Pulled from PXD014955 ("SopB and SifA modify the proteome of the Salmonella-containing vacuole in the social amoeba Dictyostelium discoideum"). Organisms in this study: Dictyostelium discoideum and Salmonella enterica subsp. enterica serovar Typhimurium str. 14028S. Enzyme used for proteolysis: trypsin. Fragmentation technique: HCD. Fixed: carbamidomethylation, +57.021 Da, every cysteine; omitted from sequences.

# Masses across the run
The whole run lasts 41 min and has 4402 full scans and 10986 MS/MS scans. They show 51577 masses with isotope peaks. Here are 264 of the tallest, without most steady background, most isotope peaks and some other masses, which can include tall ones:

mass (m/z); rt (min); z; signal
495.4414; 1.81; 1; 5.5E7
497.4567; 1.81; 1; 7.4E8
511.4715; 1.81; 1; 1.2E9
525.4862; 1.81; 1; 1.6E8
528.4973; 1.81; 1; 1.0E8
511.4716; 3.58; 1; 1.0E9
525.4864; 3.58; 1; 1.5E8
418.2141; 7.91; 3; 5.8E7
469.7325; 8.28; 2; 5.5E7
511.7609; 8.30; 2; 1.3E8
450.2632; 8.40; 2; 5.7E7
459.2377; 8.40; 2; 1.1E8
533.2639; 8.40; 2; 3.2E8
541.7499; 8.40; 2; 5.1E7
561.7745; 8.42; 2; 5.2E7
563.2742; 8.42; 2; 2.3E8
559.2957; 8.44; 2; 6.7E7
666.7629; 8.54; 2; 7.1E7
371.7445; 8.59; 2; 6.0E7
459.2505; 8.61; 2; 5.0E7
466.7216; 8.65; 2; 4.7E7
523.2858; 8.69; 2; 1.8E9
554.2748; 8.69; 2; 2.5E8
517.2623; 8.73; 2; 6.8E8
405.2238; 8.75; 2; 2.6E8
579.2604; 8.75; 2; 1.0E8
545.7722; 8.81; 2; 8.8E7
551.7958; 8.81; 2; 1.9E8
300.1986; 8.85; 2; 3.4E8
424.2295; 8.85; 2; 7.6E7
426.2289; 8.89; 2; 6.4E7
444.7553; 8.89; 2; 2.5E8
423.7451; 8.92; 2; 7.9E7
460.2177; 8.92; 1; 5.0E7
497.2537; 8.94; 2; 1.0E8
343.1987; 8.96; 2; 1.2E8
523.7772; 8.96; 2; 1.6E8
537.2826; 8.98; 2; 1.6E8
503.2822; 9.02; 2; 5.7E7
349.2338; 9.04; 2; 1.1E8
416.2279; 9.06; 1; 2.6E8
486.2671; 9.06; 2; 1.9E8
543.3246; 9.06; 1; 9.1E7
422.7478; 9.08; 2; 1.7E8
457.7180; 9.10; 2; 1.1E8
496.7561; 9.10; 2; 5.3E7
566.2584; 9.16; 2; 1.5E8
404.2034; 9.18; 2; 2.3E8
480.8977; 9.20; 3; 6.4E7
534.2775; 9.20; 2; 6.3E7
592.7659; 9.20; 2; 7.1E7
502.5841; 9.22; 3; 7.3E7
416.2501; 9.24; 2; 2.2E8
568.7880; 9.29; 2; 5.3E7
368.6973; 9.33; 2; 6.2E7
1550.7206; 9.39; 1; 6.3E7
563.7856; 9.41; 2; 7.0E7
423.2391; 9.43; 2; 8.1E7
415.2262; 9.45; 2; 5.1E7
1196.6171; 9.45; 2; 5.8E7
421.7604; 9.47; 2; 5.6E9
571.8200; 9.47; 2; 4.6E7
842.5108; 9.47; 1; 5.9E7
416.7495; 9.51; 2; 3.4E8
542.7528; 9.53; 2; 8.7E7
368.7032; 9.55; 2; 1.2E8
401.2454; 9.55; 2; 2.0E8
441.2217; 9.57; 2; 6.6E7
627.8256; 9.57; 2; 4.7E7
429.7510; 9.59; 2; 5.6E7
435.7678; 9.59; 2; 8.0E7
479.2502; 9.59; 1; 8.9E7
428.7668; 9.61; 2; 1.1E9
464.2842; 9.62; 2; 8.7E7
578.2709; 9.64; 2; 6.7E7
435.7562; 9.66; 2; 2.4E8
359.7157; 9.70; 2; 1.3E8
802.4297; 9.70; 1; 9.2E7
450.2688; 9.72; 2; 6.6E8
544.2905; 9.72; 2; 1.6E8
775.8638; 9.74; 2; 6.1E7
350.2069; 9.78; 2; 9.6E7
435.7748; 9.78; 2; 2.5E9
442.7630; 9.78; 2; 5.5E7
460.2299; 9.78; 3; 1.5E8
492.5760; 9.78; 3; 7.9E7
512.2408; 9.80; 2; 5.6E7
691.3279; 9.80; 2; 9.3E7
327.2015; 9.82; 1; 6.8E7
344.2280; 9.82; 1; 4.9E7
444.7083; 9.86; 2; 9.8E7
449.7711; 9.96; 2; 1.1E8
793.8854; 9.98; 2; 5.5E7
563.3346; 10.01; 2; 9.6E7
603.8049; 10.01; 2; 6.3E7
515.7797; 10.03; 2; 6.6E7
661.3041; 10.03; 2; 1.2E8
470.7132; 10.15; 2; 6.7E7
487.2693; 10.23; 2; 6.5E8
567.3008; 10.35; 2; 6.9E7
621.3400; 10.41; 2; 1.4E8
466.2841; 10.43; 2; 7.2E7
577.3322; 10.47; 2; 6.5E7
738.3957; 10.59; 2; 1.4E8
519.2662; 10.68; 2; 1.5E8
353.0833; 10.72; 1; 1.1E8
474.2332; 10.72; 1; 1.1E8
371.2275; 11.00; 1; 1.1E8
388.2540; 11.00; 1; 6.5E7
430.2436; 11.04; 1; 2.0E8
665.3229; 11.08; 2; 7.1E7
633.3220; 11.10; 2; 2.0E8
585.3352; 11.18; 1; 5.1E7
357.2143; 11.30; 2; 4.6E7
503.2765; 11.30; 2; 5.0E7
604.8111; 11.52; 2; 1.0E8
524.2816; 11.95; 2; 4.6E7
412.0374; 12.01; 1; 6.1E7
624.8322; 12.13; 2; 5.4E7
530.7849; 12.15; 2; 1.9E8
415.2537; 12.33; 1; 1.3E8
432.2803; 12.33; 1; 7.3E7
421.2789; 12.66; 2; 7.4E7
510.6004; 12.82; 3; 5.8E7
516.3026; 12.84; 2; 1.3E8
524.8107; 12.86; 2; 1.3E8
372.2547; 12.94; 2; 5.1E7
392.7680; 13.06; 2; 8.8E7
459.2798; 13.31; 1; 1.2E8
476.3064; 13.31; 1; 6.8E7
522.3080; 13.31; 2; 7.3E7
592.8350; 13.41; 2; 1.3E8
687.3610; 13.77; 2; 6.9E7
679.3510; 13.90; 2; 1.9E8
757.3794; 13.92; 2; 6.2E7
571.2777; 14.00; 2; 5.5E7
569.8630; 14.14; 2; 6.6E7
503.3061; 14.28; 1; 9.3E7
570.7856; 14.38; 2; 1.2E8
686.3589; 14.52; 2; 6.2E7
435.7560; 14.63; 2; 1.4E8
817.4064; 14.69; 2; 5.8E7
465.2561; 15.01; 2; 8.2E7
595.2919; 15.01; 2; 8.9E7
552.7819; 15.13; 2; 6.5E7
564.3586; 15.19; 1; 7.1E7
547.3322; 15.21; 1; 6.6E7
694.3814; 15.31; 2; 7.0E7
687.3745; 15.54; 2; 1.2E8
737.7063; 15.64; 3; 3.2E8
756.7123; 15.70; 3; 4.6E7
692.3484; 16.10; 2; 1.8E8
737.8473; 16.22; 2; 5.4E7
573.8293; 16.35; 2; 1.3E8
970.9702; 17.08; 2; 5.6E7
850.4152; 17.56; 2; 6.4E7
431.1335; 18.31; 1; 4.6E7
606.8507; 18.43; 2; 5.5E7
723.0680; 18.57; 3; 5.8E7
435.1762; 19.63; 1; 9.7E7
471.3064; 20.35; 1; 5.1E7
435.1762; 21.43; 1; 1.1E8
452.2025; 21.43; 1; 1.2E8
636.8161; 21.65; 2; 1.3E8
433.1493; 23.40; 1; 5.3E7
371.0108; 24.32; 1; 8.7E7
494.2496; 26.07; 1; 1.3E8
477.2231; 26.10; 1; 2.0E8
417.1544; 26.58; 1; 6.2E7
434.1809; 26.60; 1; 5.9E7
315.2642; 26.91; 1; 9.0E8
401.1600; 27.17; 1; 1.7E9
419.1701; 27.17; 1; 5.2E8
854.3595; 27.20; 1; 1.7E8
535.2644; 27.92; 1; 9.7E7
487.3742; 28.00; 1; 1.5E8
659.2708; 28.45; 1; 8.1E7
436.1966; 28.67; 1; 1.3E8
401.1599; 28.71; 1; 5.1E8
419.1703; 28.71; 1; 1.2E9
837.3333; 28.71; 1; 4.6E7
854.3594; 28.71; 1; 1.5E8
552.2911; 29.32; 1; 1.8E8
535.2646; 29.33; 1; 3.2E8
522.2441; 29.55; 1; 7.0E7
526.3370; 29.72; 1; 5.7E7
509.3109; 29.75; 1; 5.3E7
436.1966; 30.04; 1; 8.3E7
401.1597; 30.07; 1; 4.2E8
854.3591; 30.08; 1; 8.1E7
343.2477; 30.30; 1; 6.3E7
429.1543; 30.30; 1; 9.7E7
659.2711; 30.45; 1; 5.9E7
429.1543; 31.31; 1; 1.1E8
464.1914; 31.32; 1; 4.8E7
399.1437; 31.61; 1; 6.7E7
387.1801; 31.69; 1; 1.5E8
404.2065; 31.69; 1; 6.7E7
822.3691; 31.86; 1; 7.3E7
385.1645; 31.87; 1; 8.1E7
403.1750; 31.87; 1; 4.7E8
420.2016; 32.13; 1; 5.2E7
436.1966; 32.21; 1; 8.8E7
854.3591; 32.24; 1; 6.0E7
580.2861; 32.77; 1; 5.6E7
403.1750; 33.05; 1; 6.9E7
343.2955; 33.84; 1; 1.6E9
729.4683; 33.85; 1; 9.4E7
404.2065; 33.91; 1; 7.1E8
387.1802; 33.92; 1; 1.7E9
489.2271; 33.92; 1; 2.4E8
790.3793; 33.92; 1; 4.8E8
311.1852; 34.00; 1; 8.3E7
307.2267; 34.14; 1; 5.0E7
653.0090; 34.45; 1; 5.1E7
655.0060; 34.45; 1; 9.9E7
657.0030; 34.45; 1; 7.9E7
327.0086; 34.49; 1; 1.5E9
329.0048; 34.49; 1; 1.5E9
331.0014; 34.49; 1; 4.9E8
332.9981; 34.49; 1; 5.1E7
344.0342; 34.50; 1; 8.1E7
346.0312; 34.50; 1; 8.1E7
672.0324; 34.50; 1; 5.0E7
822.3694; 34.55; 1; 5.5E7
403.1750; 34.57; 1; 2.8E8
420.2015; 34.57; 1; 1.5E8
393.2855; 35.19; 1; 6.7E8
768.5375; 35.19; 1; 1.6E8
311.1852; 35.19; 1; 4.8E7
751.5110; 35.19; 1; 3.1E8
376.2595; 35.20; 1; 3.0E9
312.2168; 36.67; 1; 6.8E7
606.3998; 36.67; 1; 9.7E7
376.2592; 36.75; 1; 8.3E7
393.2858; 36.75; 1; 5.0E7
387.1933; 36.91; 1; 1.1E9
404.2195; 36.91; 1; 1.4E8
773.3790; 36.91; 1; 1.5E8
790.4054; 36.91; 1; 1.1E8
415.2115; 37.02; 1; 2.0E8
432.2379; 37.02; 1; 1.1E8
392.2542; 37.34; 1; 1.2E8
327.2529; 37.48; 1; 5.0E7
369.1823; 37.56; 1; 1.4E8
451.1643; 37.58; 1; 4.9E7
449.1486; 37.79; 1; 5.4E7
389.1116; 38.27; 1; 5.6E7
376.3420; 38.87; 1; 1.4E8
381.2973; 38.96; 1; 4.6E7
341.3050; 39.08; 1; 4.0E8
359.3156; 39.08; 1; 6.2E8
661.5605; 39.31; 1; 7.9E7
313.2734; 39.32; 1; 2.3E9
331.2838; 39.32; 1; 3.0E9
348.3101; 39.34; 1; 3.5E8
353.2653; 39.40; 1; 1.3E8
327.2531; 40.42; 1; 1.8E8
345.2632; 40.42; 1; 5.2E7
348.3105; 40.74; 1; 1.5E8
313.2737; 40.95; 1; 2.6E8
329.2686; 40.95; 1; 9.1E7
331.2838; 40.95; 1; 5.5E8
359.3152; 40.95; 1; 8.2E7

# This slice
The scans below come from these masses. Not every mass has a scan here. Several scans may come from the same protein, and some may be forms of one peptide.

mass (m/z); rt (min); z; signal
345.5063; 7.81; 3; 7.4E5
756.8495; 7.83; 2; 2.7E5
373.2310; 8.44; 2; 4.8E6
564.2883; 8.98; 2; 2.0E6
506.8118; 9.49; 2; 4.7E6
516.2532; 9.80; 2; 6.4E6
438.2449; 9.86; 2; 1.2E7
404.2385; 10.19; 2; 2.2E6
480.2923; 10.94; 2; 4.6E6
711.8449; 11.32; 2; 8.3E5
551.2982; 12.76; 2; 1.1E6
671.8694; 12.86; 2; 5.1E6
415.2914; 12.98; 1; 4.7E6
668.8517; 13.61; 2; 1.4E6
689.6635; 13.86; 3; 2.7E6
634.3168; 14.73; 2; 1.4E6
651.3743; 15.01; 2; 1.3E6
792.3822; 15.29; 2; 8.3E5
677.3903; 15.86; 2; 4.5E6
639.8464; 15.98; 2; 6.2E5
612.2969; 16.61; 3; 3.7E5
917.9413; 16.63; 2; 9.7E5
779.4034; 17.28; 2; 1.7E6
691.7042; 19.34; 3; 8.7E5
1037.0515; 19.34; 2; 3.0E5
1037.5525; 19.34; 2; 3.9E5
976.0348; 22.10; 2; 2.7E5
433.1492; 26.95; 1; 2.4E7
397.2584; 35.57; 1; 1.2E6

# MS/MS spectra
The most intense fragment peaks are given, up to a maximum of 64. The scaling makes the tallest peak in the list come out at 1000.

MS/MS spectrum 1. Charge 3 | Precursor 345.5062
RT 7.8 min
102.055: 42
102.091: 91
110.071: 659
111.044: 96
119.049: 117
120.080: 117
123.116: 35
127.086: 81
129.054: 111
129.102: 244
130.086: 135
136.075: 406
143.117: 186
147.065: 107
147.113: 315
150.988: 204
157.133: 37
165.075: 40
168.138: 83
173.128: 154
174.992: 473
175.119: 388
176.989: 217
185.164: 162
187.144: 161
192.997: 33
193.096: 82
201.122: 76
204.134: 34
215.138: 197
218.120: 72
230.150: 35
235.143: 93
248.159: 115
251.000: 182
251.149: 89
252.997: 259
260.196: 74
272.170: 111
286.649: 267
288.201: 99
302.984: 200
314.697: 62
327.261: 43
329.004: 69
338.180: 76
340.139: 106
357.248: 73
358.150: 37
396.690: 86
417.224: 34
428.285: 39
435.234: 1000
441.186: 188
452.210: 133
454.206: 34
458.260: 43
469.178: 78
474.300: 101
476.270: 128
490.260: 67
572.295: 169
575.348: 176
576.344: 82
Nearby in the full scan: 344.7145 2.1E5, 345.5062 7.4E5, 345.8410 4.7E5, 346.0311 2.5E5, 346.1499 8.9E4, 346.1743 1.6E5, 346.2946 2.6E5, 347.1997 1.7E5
Candidate peptides:
1. IEGYHPYR, 98%
From: DUF218 domain-containing protein (DDB_G0290785, Q54FL1)
Peaks accounted for: Imm-E (102.06); Imm-H (110.07); Imm-Y (136.08); y1 (175.12); a2 (215.14); y3++ (218.12); y4++ (286.65); y2 (338.18); internal GYH (358.15); y6++ (396.69); y3-H2O (417.22); y3 (435.23); y7-H2O++ (452.21); y4 (572.30)

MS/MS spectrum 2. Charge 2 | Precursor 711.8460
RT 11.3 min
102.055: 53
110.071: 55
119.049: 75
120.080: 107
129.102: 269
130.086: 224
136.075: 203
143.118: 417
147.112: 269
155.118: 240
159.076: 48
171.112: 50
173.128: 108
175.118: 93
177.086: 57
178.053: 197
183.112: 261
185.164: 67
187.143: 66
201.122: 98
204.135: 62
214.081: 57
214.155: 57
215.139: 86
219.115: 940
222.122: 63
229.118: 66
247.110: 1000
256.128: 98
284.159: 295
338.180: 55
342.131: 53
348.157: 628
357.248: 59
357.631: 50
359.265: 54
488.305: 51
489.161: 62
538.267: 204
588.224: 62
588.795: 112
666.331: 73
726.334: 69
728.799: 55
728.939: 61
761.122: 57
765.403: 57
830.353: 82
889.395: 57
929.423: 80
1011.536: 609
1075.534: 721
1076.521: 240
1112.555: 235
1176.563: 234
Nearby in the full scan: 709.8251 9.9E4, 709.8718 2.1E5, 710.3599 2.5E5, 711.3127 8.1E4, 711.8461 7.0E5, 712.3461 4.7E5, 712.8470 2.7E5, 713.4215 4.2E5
Candidate peptides:
1. M(+15.99)VTPDEM(+15.99)VELVK, 90%
From: Aminoadipic semialdehyde synthase (aass, Q54P64)
Peaks accounted for: Imm-E (102.06); y1-H2O (129.10); y1-NH3 (130.09); y1 (147.11); internal VT-CO (173.13); b2-CH4SO (183.11); internal VT (201.12); a2 (219.12); internal VE (229.12); b2 (247.11); b3-CH4SO (284.16); internal PDE (342.13); b3 (348.16); y3 (359.27); y4 (488.31); internal PDEM(+15.99) (489.16); y9++ (538.27); y10++ (588.80); y9-CH4SO (1011.54); y9 (1075.53)

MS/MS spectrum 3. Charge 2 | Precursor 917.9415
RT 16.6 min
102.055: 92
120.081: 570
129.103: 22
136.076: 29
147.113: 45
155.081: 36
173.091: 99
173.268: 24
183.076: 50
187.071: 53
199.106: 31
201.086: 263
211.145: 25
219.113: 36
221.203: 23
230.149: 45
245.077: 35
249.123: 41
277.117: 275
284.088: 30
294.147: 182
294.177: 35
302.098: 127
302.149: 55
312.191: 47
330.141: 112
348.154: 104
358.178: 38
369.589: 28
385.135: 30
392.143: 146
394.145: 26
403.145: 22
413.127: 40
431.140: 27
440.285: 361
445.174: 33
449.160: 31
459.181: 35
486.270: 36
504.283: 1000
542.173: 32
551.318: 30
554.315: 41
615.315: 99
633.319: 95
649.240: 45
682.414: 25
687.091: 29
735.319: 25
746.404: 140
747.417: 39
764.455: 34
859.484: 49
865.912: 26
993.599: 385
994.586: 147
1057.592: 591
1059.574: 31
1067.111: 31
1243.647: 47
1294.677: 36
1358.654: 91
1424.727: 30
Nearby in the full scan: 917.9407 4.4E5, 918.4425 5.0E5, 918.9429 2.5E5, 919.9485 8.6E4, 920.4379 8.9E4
Candidate peptides:
1. EAFEDGEPTILEPIM(+15.99)K, 99%
From: Elongation factor G, mitochondrial (gfm1, Q55E94)
Peaks accounted for: a1 (102.06); Imm-F (120.08); y1-H2O (129.10); y1 (147.11); a2 (173.09); b2-H2O (183.08); internal GE (187.07); internal PT (199.11); b2 (201.09); internal PI (211.15); internal AF (219.11); y2-CH4SO (230.15); internal ED (245.08); y2-NH3 (277.12); internal EDG-H2O (284.09); y2 (294.15); internal PTI-H2O (294.18); internal EDG (302.10); internal PTI (312.19); b3-H2O (330.14); b3 (348.15); internal PIM(+15.99) (358.18); internal FED (392.14); internal EDGE (431.14); y4-CH4SO (440.29); b4-H2O (459.18); y4-H2O (486.27); y4 (504.28); internal PTILE (554.32); y5-H2O (615.32); y5 (633.32); b6 (649.24); y6-CH4SO (682.41); y6 (746.40); y7 (859.48); y9-CH4SO (993.60); y9 (1057.59); y11 (1243.65); y12-CH4SO (1294.68); y12 (1358.65)

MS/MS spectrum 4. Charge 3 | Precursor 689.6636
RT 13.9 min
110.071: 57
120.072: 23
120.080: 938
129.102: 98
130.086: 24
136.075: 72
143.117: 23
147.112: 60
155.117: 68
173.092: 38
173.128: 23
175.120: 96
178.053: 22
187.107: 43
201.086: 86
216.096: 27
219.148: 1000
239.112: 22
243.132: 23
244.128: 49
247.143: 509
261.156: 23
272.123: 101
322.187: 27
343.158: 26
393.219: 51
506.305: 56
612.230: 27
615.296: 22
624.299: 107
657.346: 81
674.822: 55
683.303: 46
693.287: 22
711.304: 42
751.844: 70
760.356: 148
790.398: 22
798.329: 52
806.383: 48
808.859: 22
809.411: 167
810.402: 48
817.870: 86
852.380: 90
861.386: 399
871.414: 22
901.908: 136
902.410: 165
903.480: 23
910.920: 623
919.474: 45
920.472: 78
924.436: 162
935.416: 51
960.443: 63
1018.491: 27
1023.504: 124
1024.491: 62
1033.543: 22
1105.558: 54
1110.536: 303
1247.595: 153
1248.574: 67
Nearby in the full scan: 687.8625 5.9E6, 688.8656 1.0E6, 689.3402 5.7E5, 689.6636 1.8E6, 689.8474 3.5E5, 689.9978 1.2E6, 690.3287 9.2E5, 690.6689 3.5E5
Candidate peptides:
1. FVVSDGNTHSVDSSELAFR, 99%
From: Elongation factor G, mitochondrial (gfm1, Q55E94)
Peaks accounted for: Imm-H (110.07); Imm-F (120.08); y1 (175.12); internal VS (187.11); internal NT (216.10); a2 (219.15); internal TH (239.11); internal EL (243.13); b2 (247.14); y2 (322.19); y3 (393.22); y4 (506.31); y11-H2O++ (615.30); y11++ (624.30); y12++ (674.82); y14-NH3++ (751.84); y14++ (760.36); y15-H2O++ (808.86); y7 (809.41); y15++ (817.87); y16-H2O++ (852.38); y16++ (861.39); y17-H2O++ (901.91); y17-NH3++ (902.41); y17++ (910.92); y8 (924.44); y18++ (960.44); y9 (1023.50); y10 (1110.54); y11 (1247.60)

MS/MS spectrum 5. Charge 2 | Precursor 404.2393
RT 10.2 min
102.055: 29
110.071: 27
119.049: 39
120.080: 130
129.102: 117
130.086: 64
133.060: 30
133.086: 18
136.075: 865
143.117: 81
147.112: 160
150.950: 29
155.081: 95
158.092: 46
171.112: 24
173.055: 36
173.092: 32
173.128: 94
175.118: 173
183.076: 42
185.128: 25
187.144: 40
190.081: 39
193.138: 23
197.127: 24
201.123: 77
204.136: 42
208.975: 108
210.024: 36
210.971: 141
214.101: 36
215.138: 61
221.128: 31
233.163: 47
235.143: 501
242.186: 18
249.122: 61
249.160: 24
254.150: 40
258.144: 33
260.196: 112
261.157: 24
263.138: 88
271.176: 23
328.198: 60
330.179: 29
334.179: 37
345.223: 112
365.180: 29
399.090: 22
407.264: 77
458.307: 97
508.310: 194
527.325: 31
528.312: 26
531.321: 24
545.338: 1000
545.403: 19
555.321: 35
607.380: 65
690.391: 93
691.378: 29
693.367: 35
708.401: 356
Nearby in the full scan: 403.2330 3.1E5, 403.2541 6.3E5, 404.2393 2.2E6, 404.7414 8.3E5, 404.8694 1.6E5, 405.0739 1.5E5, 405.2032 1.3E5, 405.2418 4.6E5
Candidate peptides:
1. VYSLGIR, 95%
From: Aminoadipic semialdehyde synthase (aass, Q54P64)
Peaks accounted for: Imm-Y (136.08); internal LG-CO (143.12); y1-NH3 (158.09); internal LG (171.11); internal SL-CO (173.13); y1 (175.12); internal SL (201.12); a2 (235.14); internal SLG (258.14); b2 (263.14); y2-NH3 (271.18); y3-NH3 (328.20); y3 (345.22); y4 (458.31); y5-H2O (527.33); y5-NH3 (528.31); y5 (545.34); y6-H2O (690.39); y6-NH3 (691.38); y6 (708.40)

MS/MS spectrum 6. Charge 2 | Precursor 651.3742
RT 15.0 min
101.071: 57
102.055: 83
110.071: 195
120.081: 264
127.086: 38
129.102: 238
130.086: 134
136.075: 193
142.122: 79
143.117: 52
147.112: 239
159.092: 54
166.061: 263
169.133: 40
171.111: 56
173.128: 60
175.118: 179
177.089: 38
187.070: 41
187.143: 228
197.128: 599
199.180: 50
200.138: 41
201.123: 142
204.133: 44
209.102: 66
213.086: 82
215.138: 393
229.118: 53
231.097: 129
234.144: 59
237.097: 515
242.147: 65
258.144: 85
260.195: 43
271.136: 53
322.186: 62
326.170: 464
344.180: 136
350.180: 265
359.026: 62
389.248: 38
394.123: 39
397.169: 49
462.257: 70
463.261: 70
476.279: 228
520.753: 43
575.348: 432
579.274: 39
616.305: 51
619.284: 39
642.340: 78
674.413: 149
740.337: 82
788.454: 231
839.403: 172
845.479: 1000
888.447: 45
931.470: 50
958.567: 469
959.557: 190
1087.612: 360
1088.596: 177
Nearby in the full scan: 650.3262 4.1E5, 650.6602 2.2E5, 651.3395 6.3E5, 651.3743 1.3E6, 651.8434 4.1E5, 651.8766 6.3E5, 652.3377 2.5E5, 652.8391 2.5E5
Candidate peptides:
1. LTEIGNVVSTLR, 99%
From: Uncharacterized protein (DDB_G0289199, Q54HV6)
Peaks accounted for: Imm-E (102.06); internal IG-CO (143.12); internal IG (171.11); y1 (175.12); a2 (187.14); b2-H2O (197.13); internal TE-H2O (213.09); b2 (215.14); internal TE (231.10); b3-H2O (326.17); b3 (344.18); y3 (389.25); y4 (476.28); y5 (575.35); y6 (674.41); y7 (788.45); y8 (845.48); y9 (958.57); y10 (1087.61)

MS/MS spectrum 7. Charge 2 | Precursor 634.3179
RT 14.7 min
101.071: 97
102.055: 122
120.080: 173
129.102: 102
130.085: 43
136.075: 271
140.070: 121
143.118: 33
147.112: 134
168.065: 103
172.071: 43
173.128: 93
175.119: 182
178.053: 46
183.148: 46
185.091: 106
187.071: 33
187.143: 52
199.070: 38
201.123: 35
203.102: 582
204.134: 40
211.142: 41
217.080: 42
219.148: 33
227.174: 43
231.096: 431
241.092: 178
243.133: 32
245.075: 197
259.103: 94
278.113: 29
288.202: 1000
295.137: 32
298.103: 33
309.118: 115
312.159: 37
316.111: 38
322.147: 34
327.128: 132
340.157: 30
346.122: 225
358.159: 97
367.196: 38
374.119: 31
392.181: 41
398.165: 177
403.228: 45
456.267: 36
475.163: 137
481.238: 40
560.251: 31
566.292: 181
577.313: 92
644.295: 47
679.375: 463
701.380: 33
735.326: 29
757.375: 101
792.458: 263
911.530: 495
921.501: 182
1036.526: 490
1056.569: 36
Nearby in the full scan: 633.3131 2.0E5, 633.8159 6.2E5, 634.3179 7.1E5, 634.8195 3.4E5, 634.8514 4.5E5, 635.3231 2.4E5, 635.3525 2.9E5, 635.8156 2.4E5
Candidate peptides:
1. TEDEILYDIR isolated at M+1, 99%
From: DUF218 domain-containing protein (DDB_G0290785, Q54FL1)
Peaks accounted for: Imm-E (102.06); Imm-Y (136.08); y1 (175.12); a2 (203.10); internal ED-CO (217.08); internal IL (227.17); b2 (231.10); internal EI (243.13); internal ED (245.08); y2 (288.20); b3 (346.12); internal DEI (358.16); internal EDE (374.12); internal LYD (392.18); y3 (403.23); b4 (475.16); y4 (566.29); y5 (679.38); y6 (792.46); y7 (921.50); y8 (1036.53)

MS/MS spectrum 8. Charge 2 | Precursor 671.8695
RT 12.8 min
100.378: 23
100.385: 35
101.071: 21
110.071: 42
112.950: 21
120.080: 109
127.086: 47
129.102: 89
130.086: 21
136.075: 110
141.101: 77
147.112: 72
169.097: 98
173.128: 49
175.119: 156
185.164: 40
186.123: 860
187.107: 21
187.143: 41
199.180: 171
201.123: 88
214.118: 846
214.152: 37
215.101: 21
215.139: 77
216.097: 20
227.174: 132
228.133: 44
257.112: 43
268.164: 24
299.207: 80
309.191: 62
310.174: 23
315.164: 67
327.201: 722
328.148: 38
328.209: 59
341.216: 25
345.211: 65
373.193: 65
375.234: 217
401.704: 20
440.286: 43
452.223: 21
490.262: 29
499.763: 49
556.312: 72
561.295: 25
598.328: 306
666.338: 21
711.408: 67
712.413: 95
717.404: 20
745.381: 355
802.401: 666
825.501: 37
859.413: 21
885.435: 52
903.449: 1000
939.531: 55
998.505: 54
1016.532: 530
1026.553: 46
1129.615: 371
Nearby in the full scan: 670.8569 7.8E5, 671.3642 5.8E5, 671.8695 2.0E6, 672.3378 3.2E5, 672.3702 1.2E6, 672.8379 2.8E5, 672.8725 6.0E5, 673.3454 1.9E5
Candidate peptides:
1. NVLLTGPSADSIR, 99%
From: Lysosomal beta glucosidase (gluA, Q23892)
Peaks accounted for: internal SI-CO (173.13); y1 (175.12); a2 (186.12); internal LT-CO (187.14); internal LL-CO (199.18); internal SI (201.12); b2 (214.12); internal LT (215.14); internal LL (227.17); a3 (299.21); b3-H2O (309.19); b3-NH3 (310.17); b3 (327.20); y7++ (373.19); y3 (375.23); y8++ (401.70); b4 (440.29); y9++ (452.22); y4 (490.26); y10-H2O++ (499.76); y11-H2O++ (556.31); y5 (561.30); y7 (745.38); y8 (802.40); y9-H2O (885.44); y9 (903.45); y10 (1016.53); y11 (1129.62)

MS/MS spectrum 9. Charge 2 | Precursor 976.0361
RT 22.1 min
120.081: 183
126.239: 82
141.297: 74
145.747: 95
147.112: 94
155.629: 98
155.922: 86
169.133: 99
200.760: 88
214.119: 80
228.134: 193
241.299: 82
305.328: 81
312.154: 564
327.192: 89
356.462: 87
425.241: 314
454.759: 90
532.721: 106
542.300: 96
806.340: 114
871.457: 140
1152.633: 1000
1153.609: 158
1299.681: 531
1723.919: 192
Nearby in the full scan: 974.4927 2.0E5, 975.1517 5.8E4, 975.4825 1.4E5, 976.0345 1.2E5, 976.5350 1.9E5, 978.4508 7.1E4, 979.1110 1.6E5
Candidate peptides:
1. VQPVDIFPALSLEGVPNR, 90%
From: Aminoadipic semialdehyde synthase (aass, Q54P64)
Peaks accounted for: Imm-F (120.08); b2 (228.13); internal PVD (312.15); y5 (542.30); y8 (871.46); y11 (1152.63); y12 (1299.68); y16 (1723.92)

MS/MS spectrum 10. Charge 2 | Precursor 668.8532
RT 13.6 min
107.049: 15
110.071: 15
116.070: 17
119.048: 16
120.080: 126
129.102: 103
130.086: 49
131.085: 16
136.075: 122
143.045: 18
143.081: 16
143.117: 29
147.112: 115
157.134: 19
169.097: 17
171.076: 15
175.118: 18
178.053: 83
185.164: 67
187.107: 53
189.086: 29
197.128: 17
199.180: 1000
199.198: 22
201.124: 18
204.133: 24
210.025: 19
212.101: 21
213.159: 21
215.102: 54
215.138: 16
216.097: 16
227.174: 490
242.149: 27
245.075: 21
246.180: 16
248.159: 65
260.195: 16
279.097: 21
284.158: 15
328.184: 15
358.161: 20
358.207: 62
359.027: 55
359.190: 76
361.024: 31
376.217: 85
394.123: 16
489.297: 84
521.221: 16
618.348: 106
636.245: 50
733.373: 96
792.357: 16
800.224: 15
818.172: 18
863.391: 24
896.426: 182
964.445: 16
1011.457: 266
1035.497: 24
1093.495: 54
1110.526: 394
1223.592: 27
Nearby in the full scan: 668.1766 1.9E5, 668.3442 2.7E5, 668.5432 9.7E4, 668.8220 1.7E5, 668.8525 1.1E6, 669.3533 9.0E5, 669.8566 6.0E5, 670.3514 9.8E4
Candidate peptides:
1. IIVDYDELQTK, 99%
From: Ribosomal RNA-processing protein 7 C-terminal domain-containing protein (DDB_G0269830, Q55D06)
Peaks accounted for: y1-H2O (129.10); y1-NH3 (130.09); Imm-Y (136.08); y1 (147.11); internal IV-CO (185.16); internal VD-CO (187.11); a2 (199.18); internal IV (213.16); internal VD (215.10); b2 (227.17); internal LQ (242.15); internal DE (245.08); y2 (248.16); internal DY (279.10); internal IVD (328.18); internal DEL (358.16); y3-H2O (358.21); y3-NH3 (359.19); y3 (376.22); internal DYD (394.12); y4 (489.30); internal YDEL (521.22); y5 (618.35); y6 (733.37); y7 (896.43); y8 (1011.46); y9-NH3 (1093.50); y9 (1110.53)

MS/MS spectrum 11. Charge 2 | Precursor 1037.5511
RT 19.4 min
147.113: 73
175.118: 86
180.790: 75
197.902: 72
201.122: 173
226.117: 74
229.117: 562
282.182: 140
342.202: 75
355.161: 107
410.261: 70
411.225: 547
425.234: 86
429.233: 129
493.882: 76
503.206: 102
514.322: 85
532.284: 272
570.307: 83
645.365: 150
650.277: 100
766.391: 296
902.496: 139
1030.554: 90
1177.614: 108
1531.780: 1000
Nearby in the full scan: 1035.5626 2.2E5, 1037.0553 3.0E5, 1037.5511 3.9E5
Candidate peptides:
1. VEISLPQEFQGTVISGVNR isolated at M+1, 99%
From: Elongation factor G, mitochondrial (gfm1, Q55E94)
Peaks accounted for: y1 (175.12); a2 (201.12); internal PQ (226.12); b2 (229.12); b3 (342.20); internal PQE (355.16); b4-H2O (411.23); b4 (429.23); y5 (532.28); y6 (645.37); y14++ (766.39); y9 (902.50); y10 (1030.55); y11 (1177.61); y14 (1531.78)

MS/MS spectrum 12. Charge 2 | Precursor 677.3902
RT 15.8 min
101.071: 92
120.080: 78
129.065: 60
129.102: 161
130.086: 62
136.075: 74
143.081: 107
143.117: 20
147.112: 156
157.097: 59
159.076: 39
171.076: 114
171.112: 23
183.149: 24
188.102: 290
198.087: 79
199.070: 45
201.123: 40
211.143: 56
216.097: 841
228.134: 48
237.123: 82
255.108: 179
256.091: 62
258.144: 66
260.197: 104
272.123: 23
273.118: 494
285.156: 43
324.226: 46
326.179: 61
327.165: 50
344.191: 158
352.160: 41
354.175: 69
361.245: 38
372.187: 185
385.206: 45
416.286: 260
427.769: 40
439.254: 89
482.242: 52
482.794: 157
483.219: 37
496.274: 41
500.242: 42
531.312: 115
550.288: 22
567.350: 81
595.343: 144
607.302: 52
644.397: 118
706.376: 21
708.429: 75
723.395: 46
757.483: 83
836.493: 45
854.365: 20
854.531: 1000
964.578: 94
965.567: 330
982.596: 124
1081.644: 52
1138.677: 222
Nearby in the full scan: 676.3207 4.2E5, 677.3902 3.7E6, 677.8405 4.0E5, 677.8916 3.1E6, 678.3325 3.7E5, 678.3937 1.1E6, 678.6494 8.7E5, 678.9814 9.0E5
Candidate peptides:
1. NTGVQPLLDGVIK, 99%
From: Elongation factor G, mitochondrial (gfm1, Q55E94)
Peaks accounted for: Imm-Q (101.07); y1-H2O (129.10); y1-NH3 (130.09); y1 (147.11); internal GV (157.10); internal TG (159.08); internal PL-CO (183.15); a2 (188.10); b2-H2O (198.09); b2-NH3 (199.07); internal PL (211.14); b2 (216.10); internal VQ (228.13); b3-H2O (255.11); b3-NH3 (256.09); internal TGV (258.14); y2 (260.20); internal DGV (272.12); b3 (273.12); internal GVQ (285.16); internal PLL (324.23); a4 (344.19); b4-H2O (354.18); b4 (372.19); internal LDGV (385.21); y4 (416.29); y8++ (427.77); internal PLLD (439.25); y9-H2O++ (482.79); b5-NH3 (483.22); internal PLLDG (496.27); b5 (500.24); y5 (531.31); internal PLLDGV (595.34); y6 (644.40); y7 (757.48); y8 (854.53); y9-H2O (964.58); y9-NH3 (965.57); y9 (982.60); y11 (1138.68)

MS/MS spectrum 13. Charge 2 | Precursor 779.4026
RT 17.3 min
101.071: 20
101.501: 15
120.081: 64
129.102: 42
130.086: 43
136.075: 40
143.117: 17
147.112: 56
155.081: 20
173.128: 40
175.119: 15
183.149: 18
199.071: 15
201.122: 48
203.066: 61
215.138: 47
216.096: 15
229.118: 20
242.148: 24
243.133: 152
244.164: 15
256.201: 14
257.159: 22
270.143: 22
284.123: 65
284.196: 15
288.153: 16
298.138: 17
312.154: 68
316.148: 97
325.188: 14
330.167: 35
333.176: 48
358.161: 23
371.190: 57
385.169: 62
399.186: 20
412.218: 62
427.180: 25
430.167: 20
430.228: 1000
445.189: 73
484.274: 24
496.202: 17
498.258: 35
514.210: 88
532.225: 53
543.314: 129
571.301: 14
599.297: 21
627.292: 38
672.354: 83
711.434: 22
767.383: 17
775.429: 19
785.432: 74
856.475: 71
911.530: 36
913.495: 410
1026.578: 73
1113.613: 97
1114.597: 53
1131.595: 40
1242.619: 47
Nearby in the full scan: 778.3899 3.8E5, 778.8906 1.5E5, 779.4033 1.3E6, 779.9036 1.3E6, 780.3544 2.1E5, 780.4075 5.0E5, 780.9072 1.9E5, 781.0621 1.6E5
Candidate peptides:
1. SDLESIGALEIPGEK, 99%
From: DUF218 domain-containing protein (DDB_G0290785, Q54FL1)
Peaks accounted for: y1-H2O (129.10); y1-NH3 (130.09); y1 (147.11); internal PG (155.08); internal SI-CO (173.13); internal SI (201.12); b2 (203.07); internal LE-CO (215.14); internal DL (229.12); internal IGA (242.15); internal LE (243.13); internal PGE (284.12); a3 (288.15); b3-H2O (298.14); internal LES-H2O (312.15); b3 (316.15); internal LES (330.17); y3 (333.18); internal DLE (358.16); internal GALE (371.19); y4-H2O (412.22); b4-H2O (427.18); y4 (430.23); b4 (445.19); b5-H2O (514.21); b5 (532.23); y5 (543.31); b6-H2O (627.29); y6 (672.35); y7 (785.43); y8 (856.48); y9 (913.50); y10 (1026.58); y11 (1113.61)

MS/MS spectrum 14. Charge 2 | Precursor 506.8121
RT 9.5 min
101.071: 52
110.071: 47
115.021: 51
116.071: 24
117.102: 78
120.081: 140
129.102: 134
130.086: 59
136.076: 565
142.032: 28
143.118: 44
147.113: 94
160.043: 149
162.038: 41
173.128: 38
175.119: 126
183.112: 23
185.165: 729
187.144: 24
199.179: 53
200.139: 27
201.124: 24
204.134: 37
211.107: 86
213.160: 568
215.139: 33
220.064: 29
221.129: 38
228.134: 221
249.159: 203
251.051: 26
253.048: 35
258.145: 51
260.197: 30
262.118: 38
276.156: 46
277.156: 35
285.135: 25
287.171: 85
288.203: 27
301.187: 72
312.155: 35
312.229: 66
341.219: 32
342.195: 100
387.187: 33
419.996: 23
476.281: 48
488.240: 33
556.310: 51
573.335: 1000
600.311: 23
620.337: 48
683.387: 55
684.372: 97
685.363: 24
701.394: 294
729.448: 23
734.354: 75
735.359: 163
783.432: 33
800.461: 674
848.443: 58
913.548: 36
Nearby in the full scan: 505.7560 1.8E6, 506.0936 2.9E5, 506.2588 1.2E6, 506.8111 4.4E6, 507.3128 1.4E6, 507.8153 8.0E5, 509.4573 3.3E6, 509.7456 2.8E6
Candidate peptides:
1. VIVQPSTLR, 99%
From: Aminoadipic semialdehyde synthase (aass, Q54P64)
Peaks accounted for: Imm-Q (101.07); y1 (175.12); a2 (185.17); internal TL-CO (187.14); internal VQ-CO (200.14); b2 (213.16); internal TL (215.14); internal VQ (228.13); y5++ (287.17); y2 (288.20); b3 (312.23); internal IVQ (341.22); y6-H2O++ (342.20); y4 (476.28); y5-NH3 (556.31); y5 (573.34); y6-H2O (683.39); y6-NH3 (684.37); y6 (701.39); y7-NH3 (783.43); y7 (800.46); y8 (913.55)

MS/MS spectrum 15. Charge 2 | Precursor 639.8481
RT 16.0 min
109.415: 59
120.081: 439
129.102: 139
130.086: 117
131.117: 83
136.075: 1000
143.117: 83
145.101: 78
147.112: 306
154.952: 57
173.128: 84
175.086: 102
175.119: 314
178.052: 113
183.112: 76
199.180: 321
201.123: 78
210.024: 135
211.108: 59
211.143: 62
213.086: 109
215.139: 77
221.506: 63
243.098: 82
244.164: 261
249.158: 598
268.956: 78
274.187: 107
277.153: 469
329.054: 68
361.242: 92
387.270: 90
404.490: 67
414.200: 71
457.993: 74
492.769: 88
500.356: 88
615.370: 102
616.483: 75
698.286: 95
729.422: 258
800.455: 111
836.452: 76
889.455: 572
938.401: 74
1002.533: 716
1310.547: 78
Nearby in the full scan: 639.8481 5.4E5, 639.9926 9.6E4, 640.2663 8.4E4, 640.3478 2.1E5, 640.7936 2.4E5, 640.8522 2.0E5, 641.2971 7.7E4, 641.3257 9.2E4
Candidate peptides:
1. YLLCNDILVR, 98%
From: DH domain-containing protein (gxcG, Q54T65)
Peaks accounted for: Imm-Y (136.08); y1 (175.12); a2 (249.16); y2 (274.19); b2 (277.15); y3 (387.27); y8-H2O++ (492.77); y4 (500.36); y6 (729.42); y7 (889.46); y8 (1002.53)

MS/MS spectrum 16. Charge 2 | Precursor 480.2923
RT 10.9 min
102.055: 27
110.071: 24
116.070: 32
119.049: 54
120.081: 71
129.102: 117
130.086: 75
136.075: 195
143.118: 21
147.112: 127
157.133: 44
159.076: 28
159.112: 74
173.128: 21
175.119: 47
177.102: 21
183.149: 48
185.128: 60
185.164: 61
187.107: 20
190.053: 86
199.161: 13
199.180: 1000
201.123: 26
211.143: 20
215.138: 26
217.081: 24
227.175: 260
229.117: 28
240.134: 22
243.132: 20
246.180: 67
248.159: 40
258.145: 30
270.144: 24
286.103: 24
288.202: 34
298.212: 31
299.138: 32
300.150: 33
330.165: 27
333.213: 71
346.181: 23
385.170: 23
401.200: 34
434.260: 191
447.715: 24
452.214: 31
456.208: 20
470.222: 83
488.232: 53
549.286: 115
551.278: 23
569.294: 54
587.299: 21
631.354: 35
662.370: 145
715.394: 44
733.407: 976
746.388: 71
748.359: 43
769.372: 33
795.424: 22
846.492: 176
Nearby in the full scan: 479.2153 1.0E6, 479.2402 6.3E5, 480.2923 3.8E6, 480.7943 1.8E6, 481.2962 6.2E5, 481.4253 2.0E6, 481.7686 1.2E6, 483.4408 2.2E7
Candidate peptides:
1. IIALDTSVK, 99%
From: Elongation factor G, mitochondrial (gfm1, Q55E94)
Peaks accounted for: y1-H2O (129.10); y1-NH3 (130.09); y1 (147.11); internal IA-CO (157.13); internal SV-CO (159.11); internal IA (185.13); internal SV (187.11); a2 (199.18); internal LD-CO (201.12); internal DT (217.08); b2 (227.18); internal LD (229.12); y2 (246.18); b3 (298.21); internal LDT (330.17); y3 (333.21); internal ALDT (401.20); y4 (434.26); y5 (549.29); y6 (662.37); y7-H2O (715.39); y7 (733.41); y8 (846.49)

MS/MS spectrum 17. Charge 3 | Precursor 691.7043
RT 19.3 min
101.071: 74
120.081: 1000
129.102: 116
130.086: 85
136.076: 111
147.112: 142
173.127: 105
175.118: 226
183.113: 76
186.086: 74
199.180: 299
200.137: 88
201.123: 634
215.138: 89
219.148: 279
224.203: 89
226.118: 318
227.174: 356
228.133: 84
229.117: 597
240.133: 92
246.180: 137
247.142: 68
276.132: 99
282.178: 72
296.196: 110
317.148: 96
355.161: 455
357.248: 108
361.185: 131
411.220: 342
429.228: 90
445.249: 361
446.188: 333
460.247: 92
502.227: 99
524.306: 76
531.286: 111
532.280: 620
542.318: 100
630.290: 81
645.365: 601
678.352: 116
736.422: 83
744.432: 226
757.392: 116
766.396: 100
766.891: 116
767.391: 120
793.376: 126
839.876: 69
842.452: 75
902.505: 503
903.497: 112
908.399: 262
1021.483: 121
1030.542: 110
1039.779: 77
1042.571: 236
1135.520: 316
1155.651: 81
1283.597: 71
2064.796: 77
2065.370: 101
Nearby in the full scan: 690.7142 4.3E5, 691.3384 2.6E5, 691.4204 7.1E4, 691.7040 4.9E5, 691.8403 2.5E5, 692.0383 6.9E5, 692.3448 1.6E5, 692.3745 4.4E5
Candidate peptides:
1. VEISLPQEFQGTVISGVNR, 99%
From: Elongation factor G, mitochondrial (gfm1, Q55E94)
Peaks accounted for: Imm-Q (101.07); Imm-F (120.08); y1 (175.12); internal QG (186.09); a2 (201.12); internal PQ (226.12); b2 (229.12); internal FQ (276.13); internal PQE (355.16); b4-H2O (411.22); b4 (429.23); y4 (445.25); internal PQEF (502.23); b5-H2O (524.31); y5 (532.28); b5 (542.32); y6 (645.37); y7 (744.43); y14-H2O++ (757.39); y14++ (766.40); y14++ iso1 (766.89); y14++ iso2 (767.39); y9 (902.51)
Probably co-isolated: VFNLDDFAGIDR, charge 2, m/z 691.34; its peaks: b2 (247.14); b3 (361.19); y4 (460.25); y5 (531.29); y6 (678.35); y7 (793.38); y9 (1021.48)

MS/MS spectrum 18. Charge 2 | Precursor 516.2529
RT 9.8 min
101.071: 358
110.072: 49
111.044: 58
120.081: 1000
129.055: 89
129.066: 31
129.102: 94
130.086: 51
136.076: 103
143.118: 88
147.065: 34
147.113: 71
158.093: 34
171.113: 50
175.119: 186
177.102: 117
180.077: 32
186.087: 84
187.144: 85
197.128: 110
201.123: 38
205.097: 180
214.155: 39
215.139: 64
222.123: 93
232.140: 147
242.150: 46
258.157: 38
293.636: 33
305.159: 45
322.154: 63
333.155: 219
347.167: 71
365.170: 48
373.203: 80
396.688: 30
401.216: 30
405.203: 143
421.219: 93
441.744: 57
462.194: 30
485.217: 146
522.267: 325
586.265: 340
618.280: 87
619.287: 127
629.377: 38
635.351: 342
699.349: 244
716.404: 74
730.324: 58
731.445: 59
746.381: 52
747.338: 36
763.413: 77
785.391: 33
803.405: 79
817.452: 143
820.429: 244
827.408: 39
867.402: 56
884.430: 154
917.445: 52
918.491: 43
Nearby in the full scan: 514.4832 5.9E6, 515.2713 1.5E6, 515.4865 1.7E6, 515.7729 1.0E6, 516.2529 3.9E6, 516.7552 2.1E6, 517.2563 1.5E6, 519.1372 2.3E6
Candidate peptides:
1. FGQLTYM(+15.99)R, 99%
From: Elongation factor G, mitochondrial (gfm1, Q55E94)
Peaks accounted for: Imm-Q (101.07); Imm-F (120.08); Imm-Y (136.08); y1-NH3 (158.09); y1 (175.12); a2 (177.10); internal GQ (186.09); internal LT-CO (187.14); internal LT-H2O (197.13); b2 (205.10); internal QL-CO (214.16); internal LT (215.14); internal QL (242.15); y2-CH4SO (258.16); y4++ (293.64); a3 (305.16); y2 (322.15); b3 (333.16); y6-H2O++ (405.20); y3-CH4SO (421.22); y3 (485.22); y4-CH4SO (522.27); y4 (586.27); y5-CH4SO (635.35); y5 (699.35); y6-CH4SO (763.41); y7-CH4SO (820.43); y6 (827.41); y7-NH3 (867.40); y7 (884.43)

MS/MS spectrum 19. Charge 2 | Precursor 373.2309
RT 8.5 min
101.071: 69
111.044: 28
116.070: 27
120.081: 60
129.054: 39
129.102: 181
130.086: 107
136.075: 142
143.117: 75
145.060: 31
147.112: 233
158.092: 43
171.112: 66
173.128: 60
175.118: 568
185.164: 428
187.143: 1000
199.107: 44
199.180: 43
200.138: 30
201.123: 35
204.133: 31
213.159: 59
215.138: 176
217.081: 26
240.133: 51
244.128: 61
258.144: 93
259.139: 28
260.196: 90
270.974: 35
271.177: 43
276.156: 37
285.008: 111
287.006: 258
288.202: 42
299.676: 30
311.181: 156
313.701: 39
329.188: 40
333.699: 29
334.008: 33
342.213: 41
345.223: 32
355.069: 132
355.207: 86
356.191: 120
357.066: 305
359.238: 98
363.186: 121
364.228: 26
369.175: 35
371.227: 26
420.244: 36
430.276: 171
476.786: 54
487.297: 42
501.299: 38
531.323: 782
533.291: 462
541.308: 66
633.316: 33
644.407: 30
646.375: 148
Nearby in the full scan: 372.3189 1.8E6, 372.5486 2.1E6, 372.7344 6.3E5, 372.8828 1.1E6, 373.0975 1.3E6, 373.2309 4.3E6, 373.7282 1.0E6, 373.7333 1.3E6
Candidate peptides:
1. TLTAAIR, 98%
From: Elongation factor G, mitochondrial (gfm1, Q55E94)
Peaks accounted for: y1-NH3 (158.09); y1 (175.12); a2 (187.14); b2 (215.14); internal TAA (244.13); y2-NH3 (271.18); y2 (288.20); y6-H2O++ (313.70); y3-NH3 (342.21); y3 (359.24); precursor-H2O++ (364.23); y4 (430.28); y5 (531.32); y6 (644.41)

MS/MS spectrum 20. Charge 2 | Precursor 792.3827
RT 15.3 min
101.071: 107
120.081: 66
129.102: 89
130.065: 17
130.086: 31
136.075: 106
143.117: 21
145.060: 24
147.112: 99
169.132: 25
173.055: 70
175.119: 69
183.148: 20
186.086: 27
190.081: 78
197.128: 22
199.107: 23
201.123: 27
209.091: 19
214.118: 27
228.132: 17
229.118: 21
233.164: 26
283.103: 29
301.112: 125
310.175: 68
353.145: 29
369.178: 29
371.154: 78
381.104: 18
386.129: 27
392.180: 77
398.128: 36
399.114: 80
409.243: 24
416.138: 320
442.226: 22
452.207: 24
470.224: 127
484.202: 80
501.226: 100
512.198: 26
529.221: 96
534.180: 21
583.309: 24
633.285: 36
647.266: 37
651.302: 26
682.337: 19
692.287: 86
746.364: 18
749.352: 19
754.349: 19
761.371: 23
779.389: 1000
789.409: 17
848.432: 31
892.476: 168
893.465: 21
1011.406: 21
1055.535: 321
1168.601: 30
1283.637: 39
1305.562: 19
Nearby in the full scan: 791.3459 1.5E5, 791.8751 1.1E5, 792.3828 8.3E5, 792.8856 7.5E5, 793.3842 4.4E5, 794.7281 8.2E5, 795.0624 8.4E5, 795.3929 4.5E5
Candidate peptides:
1. DGQDIYIPGSEVYK, 99%
From: Aminoadipic semialdehyde synthase (aass, Q54P64)
Peaks accounted for: Imm-Q (101.07); y1-H2O (129.10); y1-NH3 (130.09); Imm-Y (136.08); a2 (145.06); y1 (147.11); b2 (173.06); internal GQ (186.09); internal DI-CO (201.12); internal DI (229.12); b3-H2O (283.10); b3 (301.11); y2 (310.18); internal PGSE (371.15); internal DIY (392.18); b4-H2O (398.13); b4-NH3 (399.11); y3 (409.24); b4 (416.14); internal PGSEV (470.22); a5 (501.23); b5-NH3 (512.20); b5 (529.22); internal PGSEVY (633.29); y6 (682.34); b6 (692.29); y7-H2O (761.37); y7 (779.39); y8 (892.48); y9 (1055.54); y10 (1168.60); y11 (1283.64)

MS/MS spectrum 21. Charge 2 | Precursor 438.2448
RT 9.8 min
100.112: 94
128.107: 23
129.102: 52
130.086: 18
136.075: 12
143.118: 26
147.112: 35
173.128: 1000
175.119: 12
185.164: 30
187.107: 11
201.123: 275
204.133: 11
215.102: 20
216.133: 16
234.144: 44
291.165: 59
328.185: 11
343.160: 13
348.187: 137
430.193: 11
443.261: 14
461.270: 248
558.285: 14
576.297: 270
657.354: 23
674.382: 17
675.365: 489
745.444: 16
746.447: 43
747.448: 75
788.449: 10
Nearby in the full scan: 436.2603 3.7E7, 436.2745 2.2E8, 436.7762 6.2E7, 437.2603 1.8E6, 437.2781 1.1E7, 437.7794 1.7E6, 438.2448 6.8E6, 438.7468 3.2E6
Candidate peptides:
1. SIVDSNLK, 99%
From: Uncharacterized protein (DDB_G0268918, Q55F47)
Peaks accounted for: y1-H2O (129.10); y1-NH3 (130.09); y1 (147.11); a2 (173.13); internal VD-CO (187.11); b2 (201.12); internal VD (215.10); internal IVD (328.19); internal DSNL (430.19); y4-H2O (443.26); y4 (461.27); y5-H2O (558.29); y5 (576.30); y6-H2O (657.35); y6 (675.37); y7 (788.45)

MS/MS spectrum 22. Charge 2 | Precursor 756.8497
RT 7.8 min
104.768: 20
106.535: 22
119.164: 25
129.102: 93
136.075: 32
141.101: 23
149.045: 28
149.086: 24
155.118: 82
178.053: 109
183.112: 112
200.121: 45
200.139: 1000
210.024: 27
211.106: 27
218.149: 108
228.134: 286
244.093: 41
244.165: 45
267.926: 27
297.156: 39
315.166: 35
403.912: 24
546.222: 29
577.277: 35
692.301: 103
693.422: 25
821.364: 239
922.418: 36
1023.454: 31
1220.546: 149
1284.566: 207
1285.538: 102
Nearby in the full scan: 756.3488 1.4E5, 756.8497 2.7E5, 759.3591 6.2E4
Candidate peptides:
1. NISSSTTPM(+15.99)TAEEK isolated at M+1, 90%
From: DH domain-containing protein (gxcG, Q54T65)
Peaks accounted for: y1-H2O (129.10); a2 (200.14); b2-NH3 (211.11); b2 (228.13); b3-H2O (297.16); b3 (315.17); internal PM(+15.99)TAE (546.22); y5 (577.28); y7 (821.36); y8 (922.42); y9 (1023.45); y12 (1284.57)

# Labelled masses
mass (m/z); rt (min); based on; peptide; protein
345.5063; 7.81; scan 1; IEGYHPYR; DUF218 domain-containing protein (Q54FL1)
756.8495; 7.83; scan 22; NISSSTTPM(+15.99)TAEEK isolated at M+1; gxcG
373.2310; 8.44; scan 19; TLTAAIR; gfm1
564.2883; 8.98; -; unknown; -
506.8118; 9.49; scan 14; VIVQPSTLR; aass
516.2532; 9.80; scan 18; FGQLTYM(+15.99)R; gfm1
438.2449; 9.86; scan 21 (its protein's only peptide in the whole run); SIVDSNLK; Uncharacterized protein (Q55F47) (rests on one peptide)
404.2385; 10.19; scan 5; VYSLGIR; aass
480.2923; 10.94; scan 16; IIALDTSVK; gfm1
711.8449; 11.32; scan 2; M(+15.99)VTPDEM(+15.99)VELVK; aass
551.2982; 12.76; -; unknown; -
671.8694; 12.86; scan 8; NVLLTGPSADSIR; gluA
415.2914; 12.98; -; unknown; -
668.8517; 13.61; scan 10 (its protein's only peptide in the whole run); IIVDYDELQTK; Ribosomal RNA-processing protein 7 C-terminal domain-containing protein (Q55D06) (rests on one peptide)
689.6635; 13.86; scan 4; FVVSDGNTHSVDSSELAFR; gfm1
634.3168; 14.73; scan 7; TEDEILYDIR isolated at M+1; DUF218 domain-containing protein (Q54FL1)
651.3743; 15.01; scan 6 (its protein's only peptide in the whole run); LTEIGNVVSTLR; Uncharacterized protein (Q54HV6) (rests on one peptide)
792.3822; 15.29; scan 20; DGQDIYIPGSEVYK; aass
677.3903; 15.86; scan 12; NTGVQPLLDGVIK; gfm1
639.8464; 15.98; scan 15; YLLCNDILVR; gxcG
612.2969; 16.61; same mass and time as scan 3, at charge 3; EAFEDGEPTILEPIM(+15.99)K; gfm1
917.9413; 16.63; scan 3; EAFEDGEPTILEPIM(+15.99)K; gfm1
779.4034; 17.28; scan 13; SDLESIGALEIPGEK; DUF218 domain-containing protein (Q54FL1)
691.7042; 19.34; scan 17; VEISLPQEFQGTVISGVNR; gfm1
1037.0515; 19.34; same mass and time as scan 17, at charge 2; VEISLPQEFQGTVISGVNR; gfm1
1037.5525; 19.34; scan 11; VEISLPQEFQGTVISGVNR isolated at M+1; gfm1
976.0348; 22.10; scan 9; VQPVDIFPALSLEGVPNR; aass
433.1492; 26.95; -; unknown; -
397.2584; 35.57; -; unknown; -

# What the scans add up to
- Scans 1, 7 and 13: 3 peptides of DUF218 domain-containing protein (DDB_G0290785, Q54FL1). These scans cover residues 263-285 and 449-458 of its 516 residues.
- Scans 2, 5, 9, 14 and 20: 5 peptides of Aminoadipic semialdehyde synthase (aass, Q54P64). These scans cover residues 4-10, 38-46, 223-234, 641-654 and 656-673 of its 909 residues.
- Scans 3, 4, 11, 12, 16, 17, 18 and 19: 7 peptides of Elongation factor G, mitochondrial (gfm1, Q55E94). These scans cover residues 275-281, 300-312, 322-330, 358-365, 599-617 and 626-660 of its 734 residues.
- Scans 15 and 22: 2 peptides of DH domain-containing protein (gxcG, Q54T65). These scans cover residues 279-292 and 545-554 of its 639 residues.